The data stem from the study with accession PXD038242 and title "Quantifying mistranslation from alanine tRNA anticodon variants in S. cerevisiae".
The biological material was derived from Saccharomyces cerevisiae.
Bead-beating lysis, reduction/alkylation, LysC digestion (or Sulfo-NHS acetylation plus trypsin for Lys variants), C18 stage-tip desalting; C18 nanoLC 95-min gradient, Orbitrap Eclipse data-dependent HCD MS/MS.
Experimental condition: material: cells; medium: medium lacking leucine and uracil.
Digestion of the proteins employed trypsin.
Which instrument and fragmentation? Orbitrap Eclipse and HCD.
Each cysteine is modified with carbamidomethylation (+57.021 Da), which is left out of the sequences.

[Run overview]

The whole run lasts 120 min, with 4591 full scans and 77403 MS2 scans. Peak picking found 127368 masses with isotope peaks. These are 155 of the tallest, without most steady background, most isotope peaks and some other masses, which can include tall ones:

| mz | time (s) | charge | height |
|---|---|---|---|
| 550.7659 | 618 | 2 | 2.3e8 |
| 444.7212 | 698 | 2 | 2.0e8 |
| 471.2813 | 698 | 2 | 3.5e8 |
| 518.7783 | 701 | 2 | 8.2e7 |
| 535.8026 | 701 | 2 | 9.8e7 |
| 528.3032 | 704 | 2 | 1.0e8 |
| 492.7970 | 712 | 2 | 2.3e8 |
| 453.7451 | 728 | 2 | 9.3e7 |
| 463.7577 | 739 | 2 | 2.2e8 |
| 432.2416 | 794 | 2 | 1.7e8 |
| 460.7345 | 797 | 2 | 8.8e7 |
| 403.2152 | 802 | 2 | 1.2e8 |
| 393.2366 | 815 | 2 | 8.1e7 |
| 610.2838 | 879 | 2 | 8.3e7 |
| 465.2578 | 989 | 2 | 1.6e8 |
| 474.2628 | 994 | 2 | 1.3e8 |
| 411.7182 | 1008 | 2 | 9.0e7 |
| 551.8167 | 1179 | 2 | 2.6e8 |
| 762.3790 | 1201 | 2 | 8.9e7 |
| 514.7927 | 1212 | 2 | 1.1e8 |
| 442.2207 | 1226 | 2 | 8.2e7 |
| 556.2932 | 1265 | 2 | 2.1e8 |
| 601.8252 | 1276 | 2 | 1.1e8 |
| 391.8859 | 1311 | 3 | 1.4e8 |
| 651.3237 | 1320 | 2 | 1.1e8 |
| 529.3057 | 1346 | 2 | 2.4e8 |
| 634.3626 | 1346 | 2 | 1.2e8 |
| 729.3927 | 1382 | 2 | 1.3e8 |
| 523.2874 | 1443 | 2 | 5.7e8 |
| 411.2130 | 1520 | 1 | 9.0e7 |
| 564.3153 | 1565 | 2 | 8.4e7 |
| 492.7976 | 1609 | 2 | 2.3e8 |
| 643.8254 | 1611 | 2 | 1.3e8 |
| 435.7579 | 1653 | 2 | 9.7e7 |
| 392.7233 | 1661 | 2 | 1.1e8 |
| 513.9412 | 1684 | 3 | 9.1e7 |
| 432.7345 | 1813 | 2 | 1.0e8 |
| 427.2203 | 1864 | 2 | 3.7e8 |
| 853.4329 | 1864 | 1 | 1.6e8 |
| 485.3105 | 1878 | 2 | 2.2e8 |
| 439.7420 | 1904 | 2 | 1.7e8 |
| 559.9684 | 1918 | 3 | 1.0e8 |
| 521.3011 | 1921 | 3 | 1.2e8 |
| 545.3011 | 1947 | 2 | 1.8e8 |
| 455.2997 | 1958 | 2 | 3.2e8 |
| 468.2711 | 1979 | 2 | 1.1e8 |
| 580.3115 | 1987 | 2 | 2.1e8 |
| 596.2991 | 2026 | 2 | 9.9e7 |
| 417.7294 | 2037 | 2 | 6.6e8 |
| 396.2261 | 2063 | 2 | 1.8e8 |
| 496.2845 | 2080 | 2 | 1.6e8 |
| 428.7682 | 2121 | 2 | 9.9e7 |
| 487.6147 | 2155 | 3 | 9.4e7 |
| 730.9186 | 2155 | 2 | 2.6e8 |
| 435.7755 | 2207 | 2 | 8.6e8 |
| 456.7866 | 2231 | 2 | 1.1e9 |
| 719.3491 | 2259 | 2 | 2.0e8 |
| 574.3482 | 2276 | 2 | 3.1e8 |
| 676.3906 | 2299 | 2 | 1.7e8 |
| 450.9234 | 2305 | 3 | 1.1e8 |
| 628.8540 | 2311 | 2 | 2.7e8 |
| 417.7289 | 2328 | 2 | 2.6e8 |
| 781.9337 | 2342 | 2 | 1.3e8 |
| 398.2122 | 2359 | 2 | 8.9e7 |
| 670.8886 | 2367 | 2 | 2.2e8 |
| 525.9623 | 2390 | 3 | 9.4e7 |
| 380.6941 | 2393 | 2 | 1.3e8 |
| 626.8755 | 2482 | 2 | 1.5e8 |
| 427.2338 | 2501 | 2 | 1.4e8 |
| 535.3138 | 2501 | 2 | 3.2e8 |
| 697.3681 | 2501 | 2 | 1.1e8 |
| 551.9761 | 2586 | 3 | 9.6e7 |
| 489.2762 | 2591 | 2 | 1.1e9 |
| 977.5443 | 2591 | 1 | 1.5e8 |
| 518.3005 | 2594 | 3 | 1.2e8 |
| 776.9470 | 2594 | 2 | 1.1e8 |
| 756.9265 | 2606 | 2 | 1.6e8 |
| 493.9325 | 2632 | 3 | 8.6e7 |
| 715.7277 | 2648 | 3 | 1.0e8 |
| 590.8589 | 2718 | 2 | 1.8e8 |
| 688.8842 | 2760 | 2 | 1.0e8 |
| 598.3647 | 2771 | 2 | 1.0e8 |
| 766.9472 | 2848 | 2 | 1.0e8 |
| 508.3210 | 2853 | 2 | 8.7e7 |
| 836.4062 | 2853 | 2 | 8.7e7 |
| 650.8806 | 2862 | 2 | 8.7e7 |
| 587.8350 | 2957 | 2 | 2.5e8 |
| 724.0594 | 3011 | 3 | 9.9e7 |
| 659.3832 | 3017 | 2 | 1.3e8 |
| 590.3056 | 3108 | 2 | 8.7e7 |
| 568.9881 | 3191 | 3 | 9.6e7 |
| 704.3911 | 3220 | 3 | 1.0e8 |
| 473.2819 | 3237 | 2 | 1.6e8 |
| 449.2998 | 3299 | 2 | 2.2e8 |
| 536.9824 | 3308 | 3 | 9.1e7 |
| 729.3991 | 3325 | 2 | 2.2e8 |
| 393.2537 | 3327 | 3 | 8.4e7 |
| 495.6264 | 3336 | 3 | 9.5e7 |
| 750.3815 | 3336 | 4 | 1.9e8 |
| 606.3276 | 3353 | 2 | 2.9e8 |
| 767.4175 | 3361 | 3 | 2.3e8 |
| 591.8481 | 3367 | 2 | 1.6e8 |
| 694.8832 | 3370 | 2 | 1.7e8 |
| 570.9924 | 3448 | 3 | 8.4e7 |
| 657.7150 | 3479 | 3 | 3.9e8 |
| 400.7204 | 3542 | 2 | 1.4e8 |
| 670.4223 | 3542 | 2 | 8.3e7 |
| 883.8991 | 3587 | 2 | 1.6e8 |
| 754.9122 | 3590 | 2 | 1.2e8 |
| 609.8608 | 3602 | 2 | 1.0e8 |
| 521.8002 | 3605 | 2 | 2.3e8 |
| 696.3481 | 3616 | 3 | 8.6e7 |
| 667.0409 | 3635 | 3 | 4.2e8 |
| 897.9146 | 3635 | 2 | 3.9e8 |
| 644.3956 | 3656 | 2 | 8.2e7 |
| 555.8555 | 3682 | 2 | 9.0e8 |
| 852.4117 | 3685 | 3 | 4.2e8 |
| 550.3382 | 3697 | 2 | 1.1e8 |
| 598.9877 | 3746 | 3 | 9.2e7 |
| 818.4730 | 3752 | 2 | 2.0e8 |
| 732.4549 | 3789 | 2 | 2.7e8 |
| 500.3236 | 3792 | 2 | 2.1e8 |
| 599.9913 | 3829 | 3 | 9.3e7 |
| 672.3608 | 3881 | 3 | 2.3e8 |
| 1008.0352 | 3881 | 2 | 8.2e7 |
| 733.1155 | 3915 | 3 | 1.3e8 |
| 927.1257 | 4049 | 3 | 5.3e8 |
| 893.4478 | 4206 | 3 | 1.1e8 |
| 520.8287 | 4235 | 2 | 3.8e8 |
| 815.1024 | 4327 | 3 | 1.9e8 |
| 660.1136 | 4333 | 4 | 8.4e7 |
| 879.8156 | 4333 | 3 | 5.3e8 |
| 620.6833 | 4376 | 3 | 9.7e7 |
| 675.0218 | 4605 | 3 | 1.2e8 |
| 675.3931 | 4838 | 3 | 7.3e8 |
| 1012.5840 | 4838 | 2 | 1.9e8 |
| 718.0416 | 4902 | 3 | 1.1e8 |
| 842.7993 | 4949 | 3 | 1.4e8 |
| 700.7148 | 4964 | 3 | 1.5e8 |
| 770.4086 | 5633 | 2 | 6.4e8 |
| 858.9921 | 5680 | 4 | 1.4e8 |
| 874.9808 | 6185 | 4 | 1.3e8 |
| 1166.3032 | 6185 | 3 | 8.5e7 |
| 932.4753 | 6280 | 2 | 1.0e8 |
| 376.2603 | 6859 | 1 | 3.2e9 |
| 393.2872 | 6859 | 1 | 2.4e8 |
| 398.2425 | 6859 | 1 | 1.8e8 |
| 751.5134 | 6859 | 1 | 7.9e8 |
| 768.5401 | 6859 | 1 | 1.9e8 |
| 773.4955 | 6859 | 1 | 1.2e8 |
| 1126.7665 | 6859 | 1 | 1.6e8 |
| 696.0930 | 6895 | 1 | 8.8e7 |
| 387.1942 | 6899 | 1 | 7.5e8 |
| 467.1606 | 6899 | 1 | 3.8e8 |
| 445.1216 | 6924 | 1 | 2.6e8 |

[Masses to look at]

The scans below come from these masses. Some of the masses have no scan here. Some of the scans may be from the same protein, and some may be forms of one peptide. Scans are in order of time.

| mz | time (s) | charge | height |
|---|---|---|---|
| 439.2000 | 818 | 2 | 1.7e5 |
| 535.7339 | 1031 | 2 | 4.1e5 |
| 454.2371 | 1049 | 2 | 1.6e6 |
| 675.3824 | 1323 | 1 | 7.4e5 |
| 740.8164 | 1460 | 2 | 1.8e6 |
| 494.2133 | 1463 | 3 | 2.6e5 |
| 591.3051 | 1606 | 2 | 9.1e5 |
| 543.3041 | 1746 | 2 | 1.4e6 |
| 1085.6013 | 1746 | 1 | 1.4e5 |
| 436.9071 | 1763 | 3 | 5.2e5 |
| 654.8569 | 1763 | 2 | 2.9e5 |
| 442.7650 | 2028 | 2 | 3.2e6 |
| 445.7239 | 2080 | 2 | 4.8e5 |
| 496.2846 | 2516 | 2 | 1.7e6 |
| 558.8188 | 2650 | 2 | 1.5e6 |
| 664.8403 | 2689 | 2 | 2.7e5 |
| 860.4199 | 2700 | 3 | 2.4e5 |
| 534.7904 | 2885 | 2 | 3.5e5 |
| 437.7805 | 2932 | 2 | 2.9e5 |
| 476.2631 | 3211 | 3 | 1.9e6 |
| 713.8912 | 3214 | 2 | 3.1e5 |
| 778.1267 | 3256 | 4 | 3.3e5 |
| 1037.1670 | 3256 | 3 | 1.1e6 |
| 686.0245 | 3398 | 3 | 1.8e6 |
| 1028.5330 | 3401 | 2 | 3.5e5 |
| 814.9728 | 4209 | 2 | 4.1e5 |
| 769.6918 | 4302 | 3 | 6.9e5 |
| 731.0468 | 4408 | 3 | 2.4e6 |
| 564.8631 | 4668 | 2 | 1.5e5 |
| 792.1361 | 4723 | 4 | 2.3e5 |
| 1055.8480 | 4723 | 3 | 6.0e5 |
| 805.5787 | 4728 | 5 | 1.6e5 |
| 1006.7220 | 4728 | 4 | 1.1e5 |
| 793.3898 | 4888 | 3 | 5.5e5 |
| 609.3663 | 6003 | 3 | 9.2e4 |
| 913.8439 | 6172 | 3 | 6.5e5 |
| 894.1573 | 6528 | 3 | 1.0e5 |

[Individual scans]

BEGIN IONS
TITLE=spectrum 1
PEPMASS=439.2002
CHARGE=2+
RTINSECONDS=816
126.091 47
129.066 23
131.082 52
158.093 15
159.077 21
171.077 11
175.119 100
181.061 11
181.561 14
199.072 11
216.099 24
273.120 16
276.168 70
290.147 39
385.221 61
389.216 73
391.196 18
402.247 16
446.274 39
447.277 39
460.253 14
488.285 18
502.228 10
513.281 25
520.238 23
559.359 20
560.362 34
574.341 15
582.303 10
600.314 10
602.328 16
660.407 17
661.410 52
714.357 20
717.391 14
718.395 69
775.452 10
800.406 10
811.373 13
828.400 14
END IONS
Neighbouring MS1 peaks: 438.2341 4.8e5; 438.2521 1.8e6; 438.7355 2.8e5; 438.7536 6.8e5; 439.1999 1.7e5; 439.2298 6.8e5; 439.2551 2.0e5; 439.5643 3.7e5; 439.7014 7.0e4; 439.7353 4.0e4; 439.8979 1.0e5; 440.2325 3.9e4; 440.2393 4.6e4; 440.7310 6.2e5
Peak identities: 175.119 y1, 276.168 y2, 520.238 y4, 391.196 y3, 158.093 y1-NH3, 502.228 y4-H2O
Top hit: EDLEDTR (confidence 0.98)

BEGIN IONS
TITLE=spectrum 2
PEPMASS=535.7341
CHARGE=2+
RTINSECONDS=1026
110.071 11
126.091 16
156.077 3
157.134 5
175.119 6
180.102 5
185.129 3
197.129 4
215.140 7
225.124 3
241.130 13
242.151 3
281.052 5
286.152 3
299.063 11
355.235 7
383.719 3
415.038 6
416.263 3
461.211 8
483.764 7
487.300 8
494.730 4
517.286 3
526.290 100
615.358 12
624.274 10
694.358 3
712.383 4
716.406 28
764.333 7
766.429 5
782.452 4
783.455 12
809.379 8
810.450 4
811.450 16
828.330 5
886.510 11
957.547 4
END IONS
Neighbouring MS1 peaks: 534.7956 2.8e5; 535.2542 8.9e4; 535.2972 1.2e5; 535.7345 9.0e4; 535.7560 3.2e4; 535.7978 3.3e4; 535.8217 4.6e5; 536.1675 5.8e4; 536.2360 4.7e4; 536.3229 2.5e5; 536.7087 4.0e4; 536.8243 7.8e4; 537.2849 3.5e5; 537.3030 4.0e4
Peak identities: 624.274 y5, 461.211 y4, 764.333 y7-CH4SO, 215.140 a2, 175.119 y1, 828.330 y7, 225.124 b2-H2O
Top hit: ELGM(ox)YGNDR (confidence 0.90)

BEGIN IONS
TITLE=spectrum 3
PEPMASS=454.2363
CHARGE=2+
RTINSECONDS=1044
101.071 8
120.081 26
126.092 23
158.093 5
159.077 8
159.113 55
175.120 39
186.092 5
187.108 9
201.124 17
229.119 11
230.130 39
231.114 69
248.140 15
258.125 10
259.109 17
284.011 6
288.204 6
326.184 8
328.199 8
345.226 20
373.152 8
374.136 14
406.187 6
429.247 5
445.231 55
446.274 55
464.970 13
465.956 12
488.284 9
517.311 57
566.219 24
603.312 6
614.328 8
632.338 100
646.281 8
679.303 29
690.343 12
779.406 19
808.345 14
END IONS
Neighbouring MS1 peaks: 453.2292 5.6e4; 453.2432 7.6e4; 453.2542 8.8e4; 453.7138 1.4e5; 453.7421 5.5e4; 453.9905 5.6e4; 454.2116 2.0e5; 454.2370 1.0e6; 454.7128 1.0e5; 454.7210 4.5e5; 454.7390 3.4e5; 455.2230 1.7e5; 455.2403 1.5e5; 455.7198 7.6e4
Peak identities: 632.338 y5, 517.311 y4, 445.231 precursor-H2O^2, 446.274 y3, 175.120 y1, 120.081 imm(F), 126.092 imm(K(ac)-NH3), 345.226 y2, 779.406 y6, 259.109 b2-NH3, 248.140 a2, 374.136 b3-NH3, 258.125 b2-H2O, 614.328 y5-H2O, 373.152 b3-H2O, 328.199 y2-NH3, 101.071 a1, 158.093 y1-NH3, 429.247 y3-NH3
Top hit: QFDATK(ac)R (confidence 0.99)

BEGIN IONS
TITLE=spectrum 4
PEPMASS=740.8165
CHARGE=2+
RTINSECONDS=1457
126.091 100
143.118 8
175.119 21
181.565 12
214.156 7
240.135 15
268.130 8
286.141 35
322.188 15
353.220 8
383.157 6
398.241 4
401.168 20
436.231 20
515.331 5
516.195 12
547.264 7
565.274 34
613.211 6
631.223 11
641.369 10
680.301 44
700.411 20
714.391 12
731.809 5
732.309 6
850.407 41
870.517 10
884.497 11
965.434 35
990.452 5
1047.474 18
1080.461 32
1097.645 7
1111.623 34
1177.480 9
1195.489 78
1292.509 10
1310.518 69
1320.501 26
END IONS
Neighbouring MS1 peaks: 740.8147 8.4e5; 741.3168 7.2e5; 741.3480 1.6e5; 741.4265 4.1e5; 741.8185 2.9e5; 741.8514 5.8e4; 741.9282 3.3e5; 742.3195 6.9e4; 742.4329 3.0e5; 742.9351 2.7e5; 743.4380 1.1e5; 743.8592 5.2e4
Peak identities: 126.091 imm(K(ac)-NH3), 1195.489 y9, 1310.518 y10, 680.301 y5, 850.407 y6, 286.141 b2, 965.434 y7, 565.274 y4, 1080.461 y8, 175.119 y1, 436.231 y3, 401.168 b3, 322.188 y2, 516.195 b4, 631.223 b5, 1292.509 y10-H2O, 1177.480 y9-H2O, 268.130 b2-H2O, 143.118 a1, 547.264 y4-H2O, 613.211 b5-H2O, 383.157 b3-H2O, 732.309 precursor-H2O^2 M+1, 731.809 precursor-H2O^2
Top hit: K(ac)DDDDK(ac)DENFR (confidence 0.80) / (ac)-KDDDDK(ac)DENFR (confidence 0.10)
Same sequence; the site is what is uncertain.

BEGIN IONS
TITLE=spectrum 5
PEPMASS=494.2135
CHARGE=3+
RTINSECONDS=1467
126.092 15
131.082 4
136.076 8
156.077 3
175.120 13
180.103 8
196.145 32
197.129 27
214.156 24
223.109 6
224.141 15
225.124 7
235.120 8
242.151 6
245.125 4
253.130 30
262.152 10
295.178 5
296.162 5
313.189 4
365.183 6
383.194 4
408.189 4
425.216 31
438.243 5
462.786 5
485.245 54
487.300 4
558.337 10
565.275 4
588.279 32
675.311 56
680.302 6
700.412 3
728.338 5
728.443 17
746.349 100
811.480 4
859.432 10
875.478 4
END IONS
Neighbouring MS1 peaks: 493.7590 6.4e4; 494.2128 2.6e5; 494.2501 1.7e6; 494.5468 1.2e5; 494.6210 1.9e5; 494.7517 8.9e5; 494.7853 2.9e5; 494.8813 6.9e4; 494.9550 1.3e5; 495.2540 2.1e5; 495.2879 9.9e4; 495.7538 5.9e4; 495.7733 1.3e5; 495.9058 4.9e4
Peak identities: 126.092 imm(K(ac)-NH3), 175.120 y1, 680.302 y5, 565.275 y4
Top hit: K(ac)DDDDK(ac)DENFR (confidence 0.40) / other (confidence 0.60)

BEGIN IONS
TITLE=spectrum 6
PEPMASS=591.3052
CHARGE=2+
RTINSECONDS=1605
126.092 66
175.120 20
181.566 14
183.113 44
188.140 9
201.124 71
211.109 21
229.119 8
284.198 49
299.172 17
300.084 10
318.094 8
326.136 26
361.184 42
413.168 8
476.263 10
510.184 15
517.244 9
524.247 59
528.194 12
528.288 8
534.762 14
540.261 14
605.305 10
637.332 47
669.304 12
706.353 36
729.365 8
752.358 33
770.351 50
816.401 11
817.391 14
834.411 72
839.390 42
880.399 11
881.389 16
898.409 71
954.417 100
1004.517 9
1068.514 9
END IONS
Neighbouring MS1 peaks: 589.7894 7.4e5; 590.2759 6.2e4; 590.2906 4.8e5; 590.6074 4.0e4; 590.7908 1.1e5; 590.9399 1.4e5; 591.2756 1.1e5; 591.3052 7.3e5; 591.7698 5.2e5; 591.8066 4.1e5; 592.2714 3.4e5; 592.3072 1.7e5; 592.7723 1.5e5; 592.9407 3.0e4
Peak identities: 834.411 y7-CH4SO, 898.409 y7, 126.092 imm(K(ac)-NH3), 770.351 y6, 284.198 b2, 706.353 y6-CH4SO, 175.120 y1, 881.389 y7-NH3, 540.261 y4, 534.762 y8^2, 669.304 y5, 880.399 y7-H2O, 476.263 y4-CH4SO, 605.305 y5-CH4SO, 1004.517 y8-CH4SO, 1068.514 y8
Top hit: IK(ac)QTEFM(ox)AR (confidence 0.99)

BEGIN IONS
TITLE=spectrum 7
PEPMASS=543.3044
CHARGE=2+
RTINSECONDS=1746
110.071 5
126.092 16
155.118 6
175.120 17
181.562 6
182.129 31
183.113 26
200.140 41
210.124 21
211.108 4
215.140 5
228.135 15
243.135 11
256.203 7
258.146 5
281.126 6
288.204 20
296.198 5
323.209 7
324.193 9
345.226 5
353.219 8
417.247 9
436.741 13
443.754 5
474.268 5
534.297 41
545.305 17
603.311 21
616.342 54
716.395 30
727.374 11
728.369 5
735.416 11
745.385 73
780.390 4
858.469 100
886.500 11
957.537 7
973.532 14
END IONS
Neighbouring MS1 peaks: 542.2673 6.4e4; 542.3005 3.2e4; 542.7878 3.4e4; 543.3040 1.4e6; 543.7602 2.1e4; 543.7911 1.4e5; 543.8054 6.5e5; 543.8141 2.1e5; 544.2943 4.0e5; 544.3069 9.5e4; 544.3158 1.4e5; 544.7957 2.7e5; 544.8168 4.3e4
Peak identities: 858.469 y7, 745.385 y6, 616.342 y5, 200.140 a2, 534.297 precursor-H2O^2, 210.124 b2-H2O, 288.204 y2, 175.120 y1, 545.305 y4, 228.135 b2, 243.135 IE internal, 727.374 y6-H2O, 324.193 b3-NH3, 417.247 y3, 957.537 y8, 323.209 b3-H2O, 215.140 IE-CO internal, 780.390 b7-H2O, 211.108 b2-NH3
Top hit: QVIEAQEIR (confidence 0.99)

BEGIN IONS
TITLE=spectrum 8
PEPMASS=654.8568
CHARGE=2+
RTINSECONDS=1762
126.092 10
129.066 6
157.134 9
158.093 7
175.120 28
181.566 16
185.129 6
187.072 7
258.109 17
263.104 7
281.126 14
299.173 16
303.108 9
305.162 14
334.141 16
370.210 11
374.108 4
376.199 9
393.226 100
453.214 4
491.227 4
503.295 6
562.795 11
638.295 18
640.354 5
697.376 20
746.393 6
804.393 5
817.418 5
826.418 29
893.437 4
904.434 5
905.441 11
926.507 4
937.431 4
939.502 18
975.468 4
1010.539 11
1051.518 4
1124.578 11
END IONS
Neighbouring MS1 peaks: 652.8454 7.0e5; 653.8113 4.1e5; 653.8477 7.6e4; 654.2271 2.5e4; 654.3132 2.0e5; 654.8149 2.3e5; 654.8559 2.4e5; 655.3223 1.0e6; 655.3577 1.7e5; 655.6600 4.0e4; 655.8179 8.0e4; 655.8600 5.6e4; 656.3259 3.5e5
Peak identities: 826.418 y7, 175.120 y1, 697.376 y6, 939.502 y8, 299.173 b3, 562.795 y10^2, 1124.578 y10, 1010.539 y9, 370.210 b4, 157.134 a2, 158.093 y1-NH3, 185.129 b2, 503.295 y4, 640.354 y5
Top hit: ALNALEGHSQLR (confidence 0.99)

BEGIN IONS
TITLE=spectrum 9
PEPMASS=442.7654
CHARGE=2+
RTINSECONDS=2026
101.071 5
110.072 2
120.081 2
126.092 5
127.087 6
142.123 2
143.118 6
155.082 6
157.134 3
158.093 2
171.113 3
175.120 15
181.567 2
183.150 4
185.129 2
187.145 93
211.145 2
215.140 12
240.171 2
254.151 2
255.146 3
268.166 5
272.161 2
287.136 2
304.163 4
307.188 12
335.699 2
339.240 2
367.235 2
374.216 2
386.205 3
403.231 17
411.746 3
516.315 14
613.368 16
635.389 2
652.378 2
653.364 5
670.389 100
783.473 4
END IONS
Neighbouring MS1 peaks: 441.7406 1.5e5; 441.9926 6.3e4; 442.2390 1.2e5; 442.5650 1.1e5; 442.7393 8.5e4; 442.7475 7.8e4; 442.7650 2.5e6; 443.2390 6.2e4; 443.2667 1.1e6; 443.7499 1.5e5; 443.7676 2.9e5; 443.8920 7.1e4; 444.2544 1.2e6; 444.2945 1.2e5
Peak identities: 670.389 y6, 187.145 a2, 403.231 y3, 613.368 y5, 175.120 y1, 516.315 y4, 307.188 y5^2, 215.140 b2, 155.082 GP internal, 127.087 GP-CO internal, 143.118 LG-CO internal, 268.166 LGP internal, 653.364 y6-NH3, 183.150 PI-CO internal, 783.473 y7, 304.163 y2, 386.205 y3-NH3, 171.113 LG internal, 272.161 b3, 158.093 y1-NH3, 211.145 PI internal, 335.699 y6^2, 367.235 GPIV internal, 652.378 y6-H2O, 254.151 b3-H2O, 287.136 y2-NH3
Top hit: TLGPIVER (confidence 0.99)

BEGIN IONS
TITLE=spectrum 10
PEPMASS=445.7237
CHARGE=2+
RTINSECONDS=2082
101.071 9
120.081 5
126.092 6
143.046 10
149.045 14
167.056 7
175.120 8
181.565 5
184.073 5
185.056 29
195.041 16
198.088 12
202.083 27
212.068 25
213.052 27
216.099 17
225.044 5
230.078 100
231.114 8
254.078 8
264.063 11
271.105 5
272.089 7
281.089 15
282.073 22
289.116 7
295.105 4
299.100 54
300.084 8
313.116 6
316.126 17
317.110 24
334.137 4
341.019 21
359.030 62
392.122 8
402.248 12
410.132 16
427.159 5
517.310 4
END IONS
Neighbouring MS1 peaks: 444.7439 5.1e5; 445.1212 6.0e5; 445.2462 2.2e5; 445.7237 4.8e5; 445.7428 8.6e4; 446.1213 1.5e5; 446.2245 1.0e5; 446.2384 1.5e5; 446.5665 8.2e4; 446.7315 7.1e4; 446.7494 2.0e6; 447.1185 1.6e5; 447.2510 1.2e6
Peak identities: 101.071 imm(Q), 175.120 y1, 231.114 a2, 126.092 imm(K(ac)-NH3), 120.081 imm(F), 427.159 b4-H2O, 517.310 y4
Top hit: (pyro)-QFDATK(ac)R (confidence 0.90)

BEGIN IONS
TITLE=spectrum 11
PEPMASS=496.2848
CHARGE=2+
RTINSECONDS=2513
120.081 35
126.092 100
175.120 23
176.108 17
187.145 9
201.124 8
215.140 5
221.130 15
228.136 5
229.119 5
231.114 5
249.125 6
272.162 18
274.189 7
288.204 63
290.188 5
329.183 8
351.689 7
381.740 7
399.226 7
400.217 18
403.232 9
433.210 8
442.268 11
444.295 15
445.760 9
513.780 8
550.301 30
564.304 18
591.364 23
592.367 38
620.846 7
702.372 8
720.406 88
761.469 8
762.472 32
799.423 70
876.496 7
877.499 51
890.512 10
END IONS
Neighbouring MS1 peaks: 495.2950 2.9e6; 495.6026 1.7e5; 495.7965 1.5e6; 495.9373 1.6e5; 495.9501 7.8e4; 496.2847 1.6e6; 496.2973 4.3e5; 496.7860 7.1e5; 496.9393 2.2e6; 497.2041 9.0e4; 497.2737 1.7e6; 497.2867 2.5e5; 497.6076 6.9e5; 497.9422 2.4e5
Peak identities: 126.092 imm(K(ac)-NH3), 720.406 y5, 288.204 y2, 120.081 imm(F), 550.301 y4, 175.120 y1, 272.162 b2, 442.268 b3, 890.512 y6, 445.760 y6^2, 403.232 y3, 433.210 K(ac)FD internal, 201.124 DL-CO internal, 229.119 DL internal
Top hit: TK(ac)K(ac)FDLR (confidence 0.90)

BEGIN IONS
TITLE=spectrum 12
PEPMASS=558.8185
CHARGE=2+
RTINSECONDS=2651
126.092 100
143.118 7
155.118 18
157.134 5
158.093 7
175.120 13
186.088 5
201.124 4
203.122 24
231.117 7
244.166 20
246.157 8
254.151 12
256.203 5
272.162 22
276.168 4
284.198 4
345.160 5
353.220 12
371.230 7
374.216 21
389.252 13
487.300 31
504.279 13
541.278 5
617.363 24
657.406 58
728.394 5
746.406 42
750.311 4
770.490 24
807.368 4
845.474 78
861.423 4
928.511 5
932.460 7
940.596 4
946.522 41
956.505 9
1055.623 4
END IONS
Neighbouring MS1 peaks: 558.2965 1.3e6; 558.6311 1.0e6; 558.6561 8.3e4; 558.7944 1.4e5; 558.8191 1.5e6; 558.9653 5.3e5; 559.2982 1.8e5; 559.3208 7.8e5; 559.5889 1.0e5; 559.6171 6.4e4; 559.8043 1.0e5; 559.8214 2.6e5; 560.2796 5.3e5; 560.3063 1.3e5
Peak identities: 126.092 imm(K(ac)-NH3), 845.474 y7, 746.406 y6, 946.522 y8, 617.363 y5, 272.162 b2, 244.166 a2, 504.279 y4, 389.252 y3, 175.120 y1, 254.151 b2-H2O, 353.220 b3-H2O, 158.093 y1-NH3, 371.230 b3, 143.118 a1, 928.511 y8-H2O, 201.124 TV internal, 276.168 y2
Top hit: K(ac)TVEIDITR (confidence 0.98)

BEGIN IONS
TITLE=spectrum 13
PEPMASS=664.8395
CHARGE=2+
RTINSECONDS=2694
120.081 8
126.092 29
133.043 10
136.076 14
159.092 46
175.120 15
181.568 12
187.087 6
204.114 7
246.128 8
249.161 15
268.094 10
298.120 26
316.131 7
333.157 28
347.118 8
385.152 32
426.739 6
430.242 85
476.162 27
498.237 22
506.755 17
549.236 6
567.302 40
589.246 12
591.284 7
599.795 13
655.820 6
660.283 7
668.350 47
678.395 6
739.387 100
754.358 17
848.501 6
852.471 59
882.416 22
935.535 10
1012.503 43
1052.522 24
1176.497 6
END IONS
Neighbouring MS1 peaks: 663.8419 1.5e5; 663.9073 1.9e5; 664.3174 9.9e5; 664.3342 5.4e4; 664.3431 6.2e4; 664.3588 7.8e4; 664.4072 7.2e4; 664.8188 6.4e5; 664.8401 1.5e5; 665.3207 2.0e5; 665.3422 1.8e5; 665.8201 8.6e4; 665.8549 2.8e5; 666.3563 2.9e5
Peak identities: 126.092 imm(K(ac)-NH3), 1052.522 y8, 882.416 y7, 754.358 y6, 175.120 y1, 249.161 a2, 136.076 imm(Y), 120.081 imm(F), 655.820 precursor-H2O^2
Top hit: YIK(ac)QTEFMAR (confidence 0.75) / other (confidence 0.25)

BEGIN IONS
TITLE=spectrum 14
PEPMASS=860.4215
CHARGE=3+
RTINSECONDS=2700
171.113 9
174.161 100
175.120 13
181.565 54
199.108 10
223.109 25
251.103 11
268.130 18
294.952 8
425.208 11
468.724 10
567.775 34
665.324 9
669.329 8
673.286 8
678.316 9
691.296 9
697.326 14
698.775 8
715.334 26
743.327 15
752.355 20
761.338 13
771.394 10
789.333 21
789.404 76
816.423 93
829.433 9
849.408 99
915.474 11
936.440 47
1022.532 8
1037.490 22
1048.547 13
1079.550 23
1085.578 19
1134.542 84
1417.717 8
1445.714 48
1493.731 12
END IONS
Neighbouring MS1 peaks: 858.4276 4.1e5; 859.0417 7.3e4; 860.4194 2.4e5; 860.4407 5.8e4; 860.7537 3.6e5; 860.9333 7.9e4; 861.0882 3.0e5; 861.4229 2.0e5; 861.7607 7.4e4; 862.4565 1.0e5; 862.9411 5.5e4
Peak identities: 849.408 y8, 1134.542 y11, 1445.714 b12, 936.440 y9, 567.775 y11^2, 223.109 a2, 1037.490 y10, 752.355 y7, 1085.578 b8, 175.120 y1, 915.474 b7, 425.208 y8^2, 251.103 b2, 199.108 PT internal, 468.724 y9^2, 171.113 PT-CO internal, 665.324 y6, 1417.717 a12
Top hit: SYFPHLK(ac)K(ac)SSGEPTSPSTSSNTR (confidence 0.40) / other (confidence 0.60)

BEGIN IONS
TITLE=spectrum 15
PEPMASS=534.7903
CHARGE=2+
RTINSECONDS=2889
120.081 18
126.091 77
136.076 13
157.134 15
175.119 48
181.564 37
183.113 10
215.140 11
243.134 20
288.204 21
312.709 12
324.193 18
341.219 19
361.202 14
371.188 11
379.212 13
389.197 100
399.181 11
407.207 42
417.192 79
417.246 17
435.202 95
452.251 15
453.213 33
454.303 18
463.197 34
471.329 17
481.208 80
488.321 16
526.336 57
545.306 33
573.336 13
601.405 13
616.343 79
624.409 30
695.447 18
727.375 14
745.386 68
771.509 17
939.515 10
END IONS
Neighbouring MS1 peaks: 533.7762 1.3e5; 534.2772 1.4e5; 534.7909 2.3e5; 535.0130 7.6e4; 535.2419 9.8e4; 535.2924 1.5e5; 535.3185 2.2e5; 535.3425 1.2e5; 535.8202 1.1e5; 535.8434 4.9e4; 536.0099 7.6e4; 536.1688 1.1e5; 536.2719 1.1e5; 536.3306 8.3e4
Against scan 7, this peptide measures about 17.03 Da lighter. Recurring here: that scan's y1, y2, y3, y4, y5 and y6.
Peak identities: 616.343 y5, 745.386 y6, 175.119 y1, 545.306 y4, 288.204 y2, 324.193 b3, 417.246 y3, 727.375 y6-H2O, 183.113 a2
Top hit: (pyro)-QVIEAQEIR (confidence 0.99)

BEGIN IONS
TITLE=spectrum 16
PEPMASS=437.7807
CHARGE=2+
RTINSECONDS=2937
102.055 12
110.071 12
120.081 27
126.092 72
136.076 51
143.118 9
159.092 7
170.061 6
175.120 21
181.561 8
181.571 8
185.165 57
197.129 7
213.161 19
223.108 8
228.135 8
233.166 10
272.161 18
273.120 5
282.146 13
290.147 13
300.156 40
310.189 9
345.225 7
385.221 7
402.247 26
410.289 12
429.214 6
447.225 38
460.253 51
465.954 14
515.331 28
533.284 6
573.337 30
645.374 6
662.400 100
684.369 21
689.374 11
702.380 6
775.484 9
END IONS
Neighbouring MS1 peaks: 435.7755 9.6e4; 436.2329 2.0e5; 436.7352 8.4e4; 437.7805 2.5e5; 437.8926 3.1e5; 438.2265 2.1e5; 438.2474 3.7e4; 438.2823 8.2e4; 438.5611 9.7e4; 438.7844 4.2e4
Peak identities: 662.400 y5, 126.092 imm(K(ac)-NH3), 185.165 a2, 515.331 y4, 120.081 imm(F), 402.247 y3, 175.120 y1, 213.161 b2, 143.118 imm(K(ac)), 775.484 y6, 345.225 y2, 385.221 y3-NH3, 645.374 y5-NH3
Top hit: VIFLGK(ac)R (confidence 0.99)

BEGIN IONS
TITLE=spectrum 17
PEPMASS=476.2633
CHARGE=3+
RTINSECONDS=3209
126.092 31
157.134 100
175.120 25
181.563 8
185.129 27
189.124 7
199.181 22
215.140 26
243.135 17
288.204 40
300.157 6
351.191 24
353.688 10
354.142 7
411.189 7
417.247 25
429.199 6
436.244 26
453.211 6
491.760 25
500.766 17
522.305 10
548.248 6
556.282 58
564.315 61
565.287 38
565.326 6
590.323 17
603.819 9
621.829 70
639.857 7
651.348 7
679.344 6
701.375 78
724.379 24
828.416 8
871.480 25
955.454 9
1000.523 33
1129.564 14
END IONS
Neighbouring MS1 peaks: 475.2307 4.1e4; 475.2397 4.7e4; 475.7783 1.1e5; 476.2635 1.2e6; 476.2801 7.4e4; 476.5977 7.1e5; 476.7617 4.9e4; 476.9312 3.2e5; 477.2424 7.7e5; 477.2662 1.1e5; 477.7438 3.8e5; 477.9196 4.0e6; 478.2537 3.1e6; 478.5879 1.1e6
Peak identities: 157.134 a2, 701.375 y5, 621.829 y9^2, 564.315 y4, 556.282 y8-H2O^2, 288.204 y2, 565.287 y8^2, 1000.523 y7, 126.092 imm(K(ac)-NH3), 185.129 b2, 436.244 y6^2, 215.140 LE-CO internal, 175.120 y1, 417.247 y3, 491.760 y7-H2O^2, 871.480 y6, 351.191 y5^2, 243.135 LE internal, 500.766 y7^2, 1129.564 y8, 411.189 EEK(ac)-H2O internal, 429.199 EEK(ac) internal, 300.157 EK(ac) internal
Top hit: ALLEEK(ac)HFELR (confidence 0.99)

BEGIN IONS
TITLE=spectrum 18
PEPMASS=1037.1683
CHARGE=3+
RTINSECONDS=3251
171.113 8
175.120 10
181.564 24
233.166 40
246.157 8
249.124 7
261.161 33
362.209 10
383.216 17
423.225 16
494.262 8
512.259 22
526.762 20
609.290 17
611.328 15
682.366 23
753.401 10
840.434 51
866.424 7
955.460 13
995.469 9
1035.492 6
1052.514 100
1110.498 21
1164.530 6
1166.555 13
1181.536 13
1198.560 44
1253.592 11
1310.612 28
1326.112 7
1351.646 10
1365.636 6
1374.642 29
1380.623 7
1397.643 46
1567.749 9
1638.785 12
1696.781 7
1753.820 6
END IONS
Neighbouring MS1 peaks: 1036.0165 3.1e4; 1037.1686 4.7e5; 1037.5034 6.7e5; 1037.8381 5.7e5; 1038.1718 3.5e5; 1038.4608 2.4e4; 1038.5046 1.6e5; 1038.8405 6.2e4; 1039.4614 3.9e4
Peak identities: 1052.514 y10, 840.434 y8, 1397.643 y14, 233.166 a2, 261.161 b2, 1374.642 y26^2, 1310.612 y13, 682.366 y6, 512.259 y4, 526.762 y10^2, 383.216 y3, 609.290 PPLDAD internal, 423.225 PPLD internal, 611.328 y5, 1166.555 y11, 955.460 y9, 1638.785 y16, 1253.592 y12, 362.209 b3, 753.401 y7, 175.120 y1, 1567.749 y15, 246.157 y2, 171.113 AV internal, 494.262 PPLDA internal, 249.124 FT internal, 1380.623 y14-NH3, 1326.112 y25^2, 1035.492 y10-NH3, 1365.636 y26-H2O^2, 1753.820 y17
Top hit: IFTPPLDADSK(ac)EDAK(ac)SGSNPDSAAVEHAR (confidence 0.85) / other (confidence 0.15)

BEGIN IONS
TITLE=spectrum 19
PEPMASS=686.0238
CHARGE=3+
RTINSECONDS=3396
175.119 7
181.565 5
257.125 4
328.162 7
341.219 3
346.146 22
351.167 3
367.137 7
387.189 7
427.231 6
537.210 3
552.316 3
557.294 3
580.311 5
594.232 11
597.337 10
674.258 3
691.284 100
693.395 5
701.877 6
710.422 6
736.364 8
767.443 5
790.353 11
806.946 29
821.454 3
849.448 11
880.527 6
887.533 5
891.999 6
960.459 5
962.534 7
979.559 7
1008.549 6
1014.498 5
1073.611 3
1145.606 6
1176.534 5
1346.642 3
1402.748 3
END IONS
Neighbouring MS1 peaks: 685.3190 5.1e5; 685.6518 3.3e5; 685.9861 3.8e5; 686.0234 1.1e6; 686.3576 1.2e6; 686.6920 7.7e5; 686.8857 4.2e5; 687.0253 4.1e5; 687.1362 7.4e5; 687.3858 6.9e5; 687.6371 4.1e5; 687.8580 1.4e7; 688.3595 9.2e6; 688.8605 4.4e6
Peak identities: 691.284 y6, 346.146 y6^2, 594.232 y5, 790.353 y7, 597.337 b6, 387.189 SEK(ac) internal, 328.162 b4, 175.119 y1, 880.527 b9, 710.422 b7, 427.231 b5, 693.395 b7-NH3, 767.443 b8, 1176.534 y10, 960.459 y8, 580.311 b6-NH3, 257.125 b3, 537.210 y4, 341.219 AVK(ac) internal, 674.258 y6-NH3, 1346.642 y12
Top hit: AANAVK(ac)IGISEK(ac)VPGCSDR (confidence 0.90)

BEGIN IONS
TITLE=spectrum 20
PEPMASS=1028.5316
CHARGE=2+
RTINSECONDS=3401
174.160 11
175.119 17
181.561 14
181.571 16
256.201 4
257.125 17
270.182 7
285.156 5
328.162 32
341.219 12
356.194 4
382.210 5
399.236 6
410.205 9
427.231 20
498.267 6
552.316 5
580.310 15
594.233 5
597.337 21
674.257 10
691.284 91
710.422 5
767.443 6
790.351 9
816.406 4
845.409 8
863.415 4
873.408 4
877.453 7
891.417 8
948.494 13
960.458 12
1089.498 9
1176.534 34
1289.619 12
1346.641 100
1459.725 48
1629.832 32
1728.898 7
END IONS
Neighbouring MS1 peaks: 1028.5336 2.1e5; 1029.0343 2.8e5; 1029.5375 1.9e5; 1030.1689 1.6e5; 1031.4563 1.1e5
The same neutral mass as scan 19, in a different charge state and at about the same time. Shared peaks include scan 19's b8, y1, y5, y6, y7, y8, y10 and y12.
Peak identities: 1346.641 y12, 691.284 y6, 1459.725 y13, 1176.534 y10, 1629.832 y14, 328.162 b4, 597.337 b6, 427.231 b5, 257.125 b3, 175.119 y1, 580.310 b6-NH3, 948.494 y17-H2O^2, 341.219 AVK(ac) internal, 960.458 y8, 1289.619 y11, 674.257 y6-NH3, 790.351 y7, 1089.498 y9, 410.205 b5-NH3, 1728.898 y15, 270.182 VK(ac) internal, 399.236 a5, 767.443 b8, 710.422 b7, 594.233 y5, 285.156 NAV internal, 356.194 ANAV internal
Top hit: AANAVK(ac)IGISEK(ac)VPGCSDR (confidence 0.90)

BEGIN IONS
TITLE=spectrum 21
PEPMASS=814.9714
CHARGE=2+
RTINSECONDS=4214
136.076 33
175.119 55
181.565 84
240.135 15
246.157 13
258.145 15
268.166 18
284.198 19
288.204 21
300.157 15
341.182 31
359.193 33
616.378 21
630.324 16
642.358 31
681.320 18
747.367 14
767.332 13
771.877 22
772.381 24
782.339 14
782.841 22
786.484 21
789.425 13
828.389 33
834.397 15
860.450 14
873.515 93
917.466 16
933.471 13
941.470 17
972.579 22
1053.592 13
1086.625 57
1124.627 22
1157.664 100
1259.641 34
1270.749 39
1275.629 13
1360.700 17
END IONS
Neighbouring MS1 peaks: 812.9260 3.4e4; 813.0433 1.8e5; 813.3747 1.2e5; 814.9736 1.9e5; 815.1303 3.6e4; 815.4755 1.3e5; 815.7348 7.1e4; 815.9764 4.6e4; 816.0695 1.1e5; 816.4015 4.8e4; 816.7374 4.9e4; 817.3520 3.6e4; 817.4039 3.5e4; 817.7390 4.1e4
Peak identities: 1157.664 y11, 873.515 y8, 1086.625 y10, 175.119 y1, 1270.749 y12, 359.193 b3, 341.182 b3-H2O, 972.579 y9, 786.484 y7, 616.378 y5, 288.204 y2, 284.198 K(ac)L internal, 240.135 SK(ac)-H2O internal, 258.145 SK(ac) internal
Top hit: TSK(ac)LANVSAVTNIIR (confidence 0.99)

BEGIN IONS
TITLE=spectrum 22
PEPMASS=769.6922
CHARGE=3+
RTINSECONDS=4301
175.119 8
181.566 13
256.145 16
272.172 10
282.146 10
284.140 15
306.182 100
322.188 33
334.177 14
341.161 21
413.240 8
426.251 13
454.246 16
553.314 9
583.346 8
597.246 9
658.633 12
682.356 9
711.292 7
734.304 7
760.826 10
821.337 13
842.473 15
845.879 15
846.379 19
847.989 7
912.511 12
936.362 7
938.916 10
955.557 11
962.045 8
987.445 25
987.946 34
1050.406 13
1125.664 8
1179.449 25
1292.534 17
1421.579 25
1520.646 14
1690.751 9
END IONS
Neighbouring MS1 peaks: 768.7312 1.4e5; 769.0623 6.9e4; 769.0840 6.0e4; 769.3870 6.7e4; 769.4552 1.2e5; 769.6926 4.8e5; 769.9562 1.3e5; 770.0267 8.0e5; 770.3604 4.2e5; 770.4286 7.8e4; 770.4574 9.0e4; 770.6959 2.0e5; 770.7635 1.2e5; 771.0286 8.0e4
Peak identities: 306.182 a2, 987.946 y16^2 M+1, 322.188 y2, 1179.449 y9, 1421.579 y11, 987.445 y16^2, 341.161 PWG internal, 846.379 y14^2 M+1, 1292.534 y10, 454.246 PWGL internal, 256.145 PW-CO internal, 284.140 PW internal, 845.879 y14^2, 1520.646 y12, 334.177 b2, 821.337 y6, 1050.406 y8, 658.633 y16^3, 760.826 y12^2, 938.916 y15^2, 1690.751 y14, 682.356 PWGLVE internal, 597.246 y4, 553.314 PWGLV internal, 175.119 y1, 936.362 y7, 711.292 y11^2, 734.304 y5
Top hit: K(ac)YPWGLVEIENDSHCDFR (confidence 0.99)

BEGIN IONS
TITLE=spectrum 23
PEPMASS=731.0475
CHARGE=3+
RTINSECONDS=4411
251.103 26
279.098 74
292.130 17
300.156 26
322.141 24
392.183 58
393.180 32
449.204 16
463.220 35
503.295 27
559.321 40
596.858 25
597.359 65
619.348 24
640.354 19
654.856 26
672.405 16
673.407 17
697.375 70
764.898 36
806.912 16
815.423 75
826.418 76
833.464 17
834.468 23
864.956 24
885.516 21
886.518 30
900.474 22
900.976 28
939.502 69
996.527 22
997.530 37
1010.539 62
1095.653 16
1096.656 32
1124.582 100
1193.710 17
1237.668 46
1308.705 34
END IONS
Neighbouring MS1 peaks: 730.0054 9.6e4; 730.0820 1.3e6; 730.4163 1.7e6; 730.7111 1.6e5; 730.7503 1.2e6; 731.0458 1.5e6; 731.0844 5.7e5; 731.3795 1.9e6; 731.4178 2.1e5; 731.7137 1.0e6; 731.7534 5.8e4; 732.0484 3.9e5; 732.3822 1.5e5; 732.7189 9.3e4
Compared with scan 8, the neutral mass is about 882.42 Da heavier. Shared peaks include scan 8's y4, y5, y6, y7, y8, y9 and y10.
Peak identities: 1124.582 y10, 826.418 y7, 815.423 y15^2, 279.098 b2, 697.375 y6, 939.502 y8, 1010.539 y9, 392.183 b3, 1237.668 y11, 764.898 y14^2, 463.220 b4, 1308.705 y12, 393.180 TGYA internal, 900.976 y17^2 M+1, 503.295 y4, 251.103 a2, 300.156 DIA internal, 654.856 y12^2, 864.956 y16^2, 322.141 TGY internal, 900.474 y17^2, 640.354 y5, 292.130 GYA internal, 806.912 y15-NH3^2
Top hit: YDIAVTGYALNALEGHSQLR (confidence 0.99)

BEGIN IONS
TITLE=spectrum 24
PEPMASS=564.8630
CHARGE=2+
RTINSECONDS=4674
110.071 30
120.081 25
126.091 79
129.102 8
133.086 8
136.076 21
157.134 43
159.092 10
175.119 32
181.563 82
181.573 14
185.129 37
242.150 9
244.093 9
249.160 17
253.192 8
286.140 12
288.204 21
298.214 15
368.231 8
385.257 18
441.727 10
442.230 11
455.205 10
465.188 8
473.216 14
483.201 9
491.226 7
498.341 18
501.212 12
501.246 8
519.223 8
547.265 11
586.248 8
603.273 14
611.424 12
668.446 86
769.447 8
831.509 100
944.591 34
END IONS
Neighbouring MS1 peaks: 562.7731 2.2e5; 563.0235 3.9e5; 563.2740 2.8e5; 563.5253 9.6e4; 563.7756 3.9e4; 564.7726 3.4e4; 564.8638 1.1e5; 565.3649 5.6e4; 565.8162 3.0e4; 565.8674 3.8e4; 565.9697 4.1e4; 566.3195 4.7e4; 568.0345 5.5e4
Peak identities: 831.509 y7, 668.446 y6, 157.134 a2, 185.129 b2, 944.591 y8, 175.119 y1, 288.204 y2, 136.076 imm(Y), 498.341 y4, 385.257 y3, 298.214 b3, 611.424 y5, 368.231 y3-NH3
Top hit: AIIYGILPLR (confidence 0.99)

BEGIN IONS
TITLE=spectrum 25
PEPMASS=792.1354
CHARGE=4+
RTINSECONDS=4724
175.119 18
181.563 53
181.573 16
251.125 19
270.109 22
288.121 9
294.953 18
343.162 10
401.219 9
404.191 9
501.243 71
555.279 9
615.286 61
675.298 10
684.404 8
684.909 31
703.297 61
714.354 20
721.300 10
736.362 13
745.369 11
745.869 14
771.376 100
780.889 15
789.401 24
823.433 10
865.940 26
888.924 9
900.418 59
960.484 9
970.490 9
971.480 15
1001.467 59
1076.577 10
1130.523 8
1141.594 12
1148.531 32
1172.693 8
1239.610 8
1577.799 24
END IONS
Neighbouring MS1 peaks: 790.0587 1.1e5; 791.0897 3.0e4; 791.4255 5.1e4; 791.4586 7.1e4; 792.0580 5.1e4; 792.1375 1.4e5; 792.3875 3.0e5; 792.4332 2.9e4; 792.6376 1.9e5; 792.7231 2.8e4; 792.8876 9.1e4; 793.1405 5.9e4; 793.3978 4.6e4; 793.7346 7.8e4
Peak identities: 771.376 y8, 501.243 y5, 615.286 y6, 900.418 y9, 1001.467 y10, 1148.531 y11, 270.109 b3-H2O, 714.354 y7, 251.125 y5^2, 175.119 y1, 736.362 b8-H2O, 404.191 y4, 288.121 b3, 888.924 b18^2, 555.279 b6, 1130.523 y11-H2O
Top hit: GTEPGLAQDAAVHIDETAAK(ac)FTEGVNPGGDR (confidence 0.90)

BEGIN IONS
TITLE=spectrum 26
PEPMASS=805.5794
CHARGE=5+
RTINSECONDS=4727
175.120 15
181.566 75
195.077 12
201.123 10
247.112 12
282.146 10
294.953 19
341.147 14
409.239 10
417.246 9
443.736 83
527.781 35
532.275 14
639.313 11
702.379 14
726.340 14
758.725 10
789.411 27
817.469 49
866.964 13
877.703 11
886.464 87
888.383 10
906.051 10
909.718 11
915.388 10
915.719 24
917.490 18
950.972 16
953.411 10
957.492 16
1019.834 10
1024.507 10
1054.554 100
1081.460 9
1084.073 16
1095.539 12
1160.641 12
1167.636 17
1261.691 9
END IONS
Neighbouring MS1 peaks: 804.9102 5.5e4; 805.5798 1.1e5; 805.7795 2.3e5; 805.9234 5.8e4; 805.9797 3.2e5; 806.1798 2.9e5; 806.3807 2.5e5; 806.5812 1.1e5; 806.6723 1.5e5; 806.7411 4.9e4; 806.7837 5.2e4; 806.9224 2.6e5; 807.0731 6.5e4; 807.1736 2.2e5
Peak identities: 1054.554 y9, 886.464 y7, 443.736 y7^2, 527.781 y9^2, 789.411 y6, 915.719 b23^3 M+1, 1167.636 y10, 957.492 y8, 175.120 y1, 532.275 y4, 702.379 y5, 341.147 b3, 195.077 b2-NH3, 915.388 b23^3, 417.246 y3
Top hit: NPENEDAAEGEAEEHYYFHFLNHILPAPSK(ac)DEIR (confidence 0.90)

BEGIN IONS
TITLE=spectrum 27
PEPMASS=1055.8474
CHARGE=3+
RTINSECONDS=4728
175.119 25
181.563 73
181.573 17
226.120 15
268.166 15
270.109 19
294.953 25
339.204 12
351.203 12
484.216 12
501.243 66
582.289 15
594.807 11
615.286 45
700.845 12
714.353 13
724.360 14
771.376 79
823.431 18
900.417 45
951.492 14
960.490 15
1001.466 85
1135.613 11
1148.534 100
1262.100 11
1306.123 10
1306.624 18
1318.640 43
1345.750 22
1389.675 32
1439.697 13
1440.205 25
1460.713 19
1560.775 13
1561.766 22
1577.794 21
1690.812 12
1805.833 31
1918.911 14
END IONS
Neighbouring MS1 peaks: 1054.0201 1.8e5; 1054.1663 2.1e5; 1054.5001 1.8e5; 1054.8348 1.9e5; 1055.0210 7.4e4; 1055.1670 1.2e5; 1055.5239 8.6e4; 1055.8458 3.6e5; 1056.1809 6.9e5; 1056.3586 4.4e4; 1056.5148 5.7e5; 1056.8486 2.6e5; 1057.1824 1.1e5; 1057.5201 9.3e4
The same neutral mass as scan 25, in a different charge state and at about the same time. Recurring here: scan 25's y1, y5, y6, y7, y8, y9, y10 and y11.
Peak identities: 1148.534 y11, 1001.466 y10, 771.376 y8, 501.243 y5, 615.286 y6, 900.417 y9, 1318.640 y12, 1389.675 y13, 1805.833 y17, 1440.205 y28^2 M+1, 175.119 y1, 1561.766 y15, 270.109 b3-H2O, 1460.713 y14, 1306.624 y25^2 M+1, 268.166 PGL internal, 582.289 PGLAQD internal, 1918.911 y18, 1439.697 y28^2, 714.353 y7, 484.216 y5-NH3, 339.204 PGLA internal, 1690.812 y16, 1262.100 y24-NH3^2, 1306.123 y25^2
Top hit: GTEPGLAQDAAVHIDETAAK(ac)FTEGVNPGGDR (confidence 0.99)

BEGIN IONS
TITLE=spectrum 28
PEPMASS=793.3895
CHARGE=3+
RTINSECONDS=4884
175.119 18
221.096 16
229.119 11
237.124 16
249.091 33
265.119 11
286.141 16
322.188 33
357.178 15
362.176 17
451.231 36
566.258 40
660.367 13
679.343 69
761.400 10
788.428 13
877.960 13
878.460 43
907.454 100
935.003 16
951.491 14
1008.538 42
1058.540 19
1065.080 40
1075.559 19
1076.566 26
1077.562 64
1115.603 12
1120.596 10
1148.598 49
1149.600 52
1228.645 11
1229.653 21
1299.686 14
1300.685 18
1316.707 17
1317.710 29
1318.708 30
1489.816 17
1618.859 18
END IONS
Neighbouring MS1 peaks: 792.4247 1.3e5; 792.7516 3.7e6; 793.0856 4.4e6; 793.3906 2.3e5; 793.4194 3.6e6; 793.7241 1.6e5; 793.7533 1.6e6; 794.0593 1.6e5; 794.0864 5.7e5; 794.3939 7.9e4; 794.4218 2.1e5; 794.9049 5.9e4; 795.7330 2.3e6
Peak identities: 1229.653 y9, 175.119 y1, 229.119 b2
Top hit: IDEEEEIYQFHGK(ac)WPFLR (confidence 0.60) / other (confidence 0.40)

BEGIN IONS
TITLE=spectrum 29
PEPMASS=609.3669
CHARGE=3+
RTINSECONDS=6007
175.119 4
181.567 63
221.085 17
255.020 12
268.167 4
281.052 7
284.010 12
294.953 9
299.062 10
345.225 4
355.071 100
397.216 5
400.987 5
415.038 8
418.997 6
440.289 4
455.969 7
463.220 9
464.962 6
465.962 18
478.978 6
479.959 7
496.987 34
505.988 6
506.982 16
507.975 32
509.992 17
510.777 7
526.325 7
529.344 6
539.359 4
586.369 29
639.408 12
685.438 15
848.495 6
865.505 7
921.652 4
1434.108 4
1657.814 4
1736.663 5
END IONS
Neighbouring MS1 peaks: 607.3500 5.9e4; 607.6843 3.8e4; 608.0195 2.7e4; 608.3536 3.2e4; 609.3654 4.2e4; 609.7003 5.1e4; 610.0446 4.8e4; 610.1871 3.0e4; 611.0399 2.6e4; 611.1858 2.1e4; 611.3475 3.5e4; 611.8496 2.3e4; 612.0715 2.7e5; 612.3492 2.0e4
Peak identities: 586.369 y6, 685.438 y7, 639.408 b5, 865.505 b7, 526.325 b4, 529.344 y5, 848.495 y8, 345.225 y3, 175.119 y1
Top hit: IELK(ac)IPELYVGAIIGR (confidence 0.90) / (ac)-IELKIPELYVGAIIGR (confidence 0.10)
Same sequence; the site is what is uncertain.

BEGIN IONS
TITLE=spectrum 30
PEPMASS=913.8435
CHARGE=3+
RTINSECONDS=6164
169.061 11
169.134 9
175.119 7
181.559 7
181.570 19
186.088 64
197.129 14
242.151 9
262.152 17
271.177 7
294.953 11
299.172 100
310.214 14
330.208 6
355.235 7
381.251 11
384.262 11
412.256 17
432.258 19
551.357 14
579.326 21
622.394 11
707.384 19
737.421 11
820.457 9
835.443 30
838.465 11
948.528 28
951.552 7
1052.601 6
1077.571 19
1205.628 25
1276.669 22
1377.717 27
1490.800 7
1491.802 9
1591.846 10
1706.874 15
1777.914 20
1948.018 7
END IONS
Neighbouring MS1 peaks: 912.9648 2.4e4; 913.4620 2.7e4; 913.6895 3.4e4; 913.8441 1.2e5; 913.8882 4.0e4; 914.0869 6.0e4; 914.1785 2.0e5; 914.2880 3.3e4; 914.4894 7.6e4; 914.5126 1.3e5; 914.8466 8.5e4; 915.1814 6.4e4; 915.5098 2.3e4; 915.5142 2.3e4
Peak identities: 299.172 b3, 186.088 b2, 835.443 y6, 948.528 y7, 1377.717 y11, 1205.628 y9, 1276.669 y10, 579.326 y4, 1777.914 y15, 1077.571 y8, 432.258 y3, 707.384 y5, 412.256 b4, 262.152 y2, 1706.874 y14, 197.129 PV internal, 551.357 PVIAK(ac) internal, 310.214 IPV internal, 169.061 b2-NH3, 381.251 PVIA internal, 622.394 PVIAK(ac)A internal, 384.262 a4, 1591.846 y13, 169.134 PV-CO internal, 242.151 AK(ac) internal, 1491.802 y12 M+1, 1490.800 y12, 355.235 IAK(ac) internal, 1948.018 y16, 175.119 y1, 271.177 a3
Top hit: ANLIPVIAK(ac)ADTLTAQELQQFK(ac)SR (confidence 0.90)

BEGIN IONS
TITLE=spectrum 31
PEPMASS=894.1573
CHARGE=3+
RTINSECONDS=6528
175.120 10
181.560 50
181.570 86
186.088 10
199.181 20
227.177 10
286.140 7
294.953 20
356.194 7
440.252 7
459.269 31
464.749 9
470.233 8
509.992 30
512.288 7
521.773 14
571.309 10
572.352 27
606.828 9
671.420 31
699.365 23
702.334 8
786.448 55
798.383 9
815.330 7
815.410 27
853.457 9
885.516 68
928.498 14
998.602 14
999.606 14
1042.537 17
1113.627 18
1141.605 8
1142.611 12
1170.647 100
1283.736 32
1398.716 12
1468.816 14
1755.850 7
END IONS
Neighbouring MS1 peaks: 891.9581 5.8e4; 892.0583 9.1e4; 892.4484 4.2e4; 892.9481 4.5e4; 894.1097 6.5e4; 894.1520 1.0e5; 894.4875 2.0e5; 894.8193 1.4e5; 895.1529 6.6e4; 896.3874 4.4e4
Peak identities: 1170.647 y10, 885.516 y7, 786.448 y6, 1283.736 y11, 459.269 y3, 671.420 y5, 815.410 b8, 572.352 y4, 199.181 a2, 1113.627 y9, 1042.537 b10, 999.606 y8 M+1, 928.498 b9, 998.602 y8, 1468.816 y13, 227.177 b2, 175.120 y1, 186.088 AN internal, 798.383 b8-NH3, 1141.605 b11, 286.140 IGD internal, 356.194 VANA internal
Top hit: ILSCAGNVINVANAIGDIVDVLNK(ac)R (confidence 0.99)

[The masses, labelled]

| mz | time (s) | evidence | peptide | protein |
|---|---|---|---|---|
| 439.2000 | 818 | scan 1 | EDLEDTR | GBP2 |
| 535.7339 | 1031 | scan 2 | ELGM(ox)YGNDR | GBP2 |
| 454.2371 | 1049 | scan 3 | QFDATK(ac)R | GBP2 |
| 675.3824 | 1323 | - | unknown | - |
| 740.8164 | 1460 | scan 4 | K(ac)DDDDK(ac)DENFR (site uncertain) | HEK2 |
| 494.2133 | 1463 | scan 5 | K(ac)DDDDK(ac)DENFR (only a guess) | HEK2, if the peptide is right |
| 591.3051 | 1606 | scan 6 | IK(ac)QTEFM(ox)AR | SPF1 |
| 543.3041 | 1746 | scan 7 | QVIEAQEIR | CDC12 |
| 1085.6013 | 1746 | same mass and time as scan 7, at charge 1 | QVIEAQEIR | CDC12 |
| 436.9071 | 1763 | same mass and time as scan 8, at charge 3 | ALNALEGHSQLR | SPF1 |
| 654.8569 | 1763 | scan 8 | ALNALEGHSQLR | SPF1 |
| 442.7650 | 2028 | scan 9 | TLGPIVER | GBP2 |
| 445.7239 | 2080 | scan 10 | (pyro)-QFDATK(ac)R | GBP2 |
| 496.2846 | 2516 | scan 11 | TK(ac)K(ac)FDLR | CDC12 |
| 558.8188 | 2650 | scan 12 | K(ac)TVEIDITR | CDC12 |
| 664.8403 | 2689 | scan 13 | YIK(ac)QTEFMAR (uncertain) | SPF1, if the peptide is right |
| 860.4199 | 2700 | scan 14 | SYFPHLK(ac)K(ac)SSGEPTSPSTSSNTR (only a guess) | HEK2, if the peptide is right |
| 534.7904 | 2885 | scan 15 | (pyro)-QVIEAQEIR | CDC12 |
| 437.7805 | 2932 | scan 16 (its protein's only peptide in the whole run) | VIFLGK(ac)R | OMS1 (rests on one peptide) |
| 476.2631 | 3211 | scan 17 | ALLEEK(ac)HFELR | CDC12 |
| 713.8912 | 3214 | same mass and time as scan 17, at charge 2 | ALLEEK(ac)HFELR | CDC12 |
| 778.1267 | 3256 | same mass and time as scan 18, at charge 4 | IFTPPLDADSK(ac)EDAK(ac)SGSNPDSAAVEHAR | CDC12 |
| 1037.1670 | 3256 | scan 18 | IFTPPLDADSK(ac)EDAK(ac)SGSNPDSAAVEHAR | CDC12 |
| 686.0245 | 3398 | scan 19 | AANAVK(ac)IGISEK(ac)VPGCSDR | HEK2 |
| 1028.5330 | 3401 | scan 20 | AANAVK(ac)IGISEK(ac)VPGCSDR | HEK2 |
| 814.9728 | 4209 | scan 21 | TSK(ac)LANVSAVTNIIR | SPF1 |
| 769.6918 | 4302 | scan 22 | K(ac)YPWGLVEIENDSHCDFR | CDC12 |
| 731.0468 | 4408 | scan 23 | YDIAVTGYALNALEGHSQLR | SPF1 |
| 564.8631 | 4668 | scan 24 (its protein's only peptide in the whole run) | AIIYGILPLR | SCD5 (rests on one peptide) |
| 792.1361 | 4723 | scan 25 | GTEPGLAQDAAVHIDETAAK(ac)FTEGVNPGGDR | GBP2 |
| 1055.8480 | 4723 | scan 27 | GTEPGLAQDAAVHIDETAAK(ac)FTEGVNPGGDR | GBP2 |
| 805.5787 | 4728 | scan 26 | NPENEDAAEGEAEEHYYFHFLNHILPAPSK(ac)DEIR | HEK2 |
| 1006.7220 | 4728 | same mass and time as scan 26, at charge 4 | NPENEDAAEGEAEEHYYFHFLNHILPAPSK(ac)DEIR | HEK2 |
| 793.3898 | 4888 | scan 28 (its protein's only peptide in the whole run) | IDEEEEIYQFHGK(ac)WPFLR (uncertain) | PER1, if the peptide is right (rests on one peptide) |
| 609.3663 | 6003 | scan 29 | IELK(ac)IPELYVGAIIGR (site uncertain) | HEK2 |
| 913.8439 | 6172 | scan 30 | ANLIPVIAK(ac)ADTLTAQELQQFK(ac)SR | CDC12 |
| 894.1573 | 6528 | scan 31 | ILSCAGNVINVANAIGDIVDVLNK(ac)R | HEK2 |

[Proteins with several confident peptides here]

- Scans 1, 2, 3, 9, 10, 25 and 27: 5 peptides of Serine/arginine (SR)-type shuttling mRNA binding protein GBP2 (GBP2, P25555). These scans cover residues 4-12, 100-107, 112-118 and 310-347 of its 427 residues.
- Scans 4, 19, 20, 26, 29 and 31: 5 peptides of Heterogeneous nuclear rnp K-like protein 2 (HEK2, P38199). These scans cover residues 71-148, 261-276 and 297-307 of its 381 residues. Scans 5 and 14 may belong here too.
- Scans 6, 8, 21 and 23: 4 peptides of Endoplasmic reticulum transmembrane helix translocase (SPF1, P39986). These scans cover residues 761-780, 858-866 and 965-979 of its 1215 residues. Scan 13 may belong here too.
- Scans 7, 11, 12, 15, 17, 18, 22 and 30: 7 peptides of Cell division control protein 12 (CDC12, P32468). These scans cover residues 74-93, 136-142, 172-195, 198-235 and 264-281 of its 407 residues.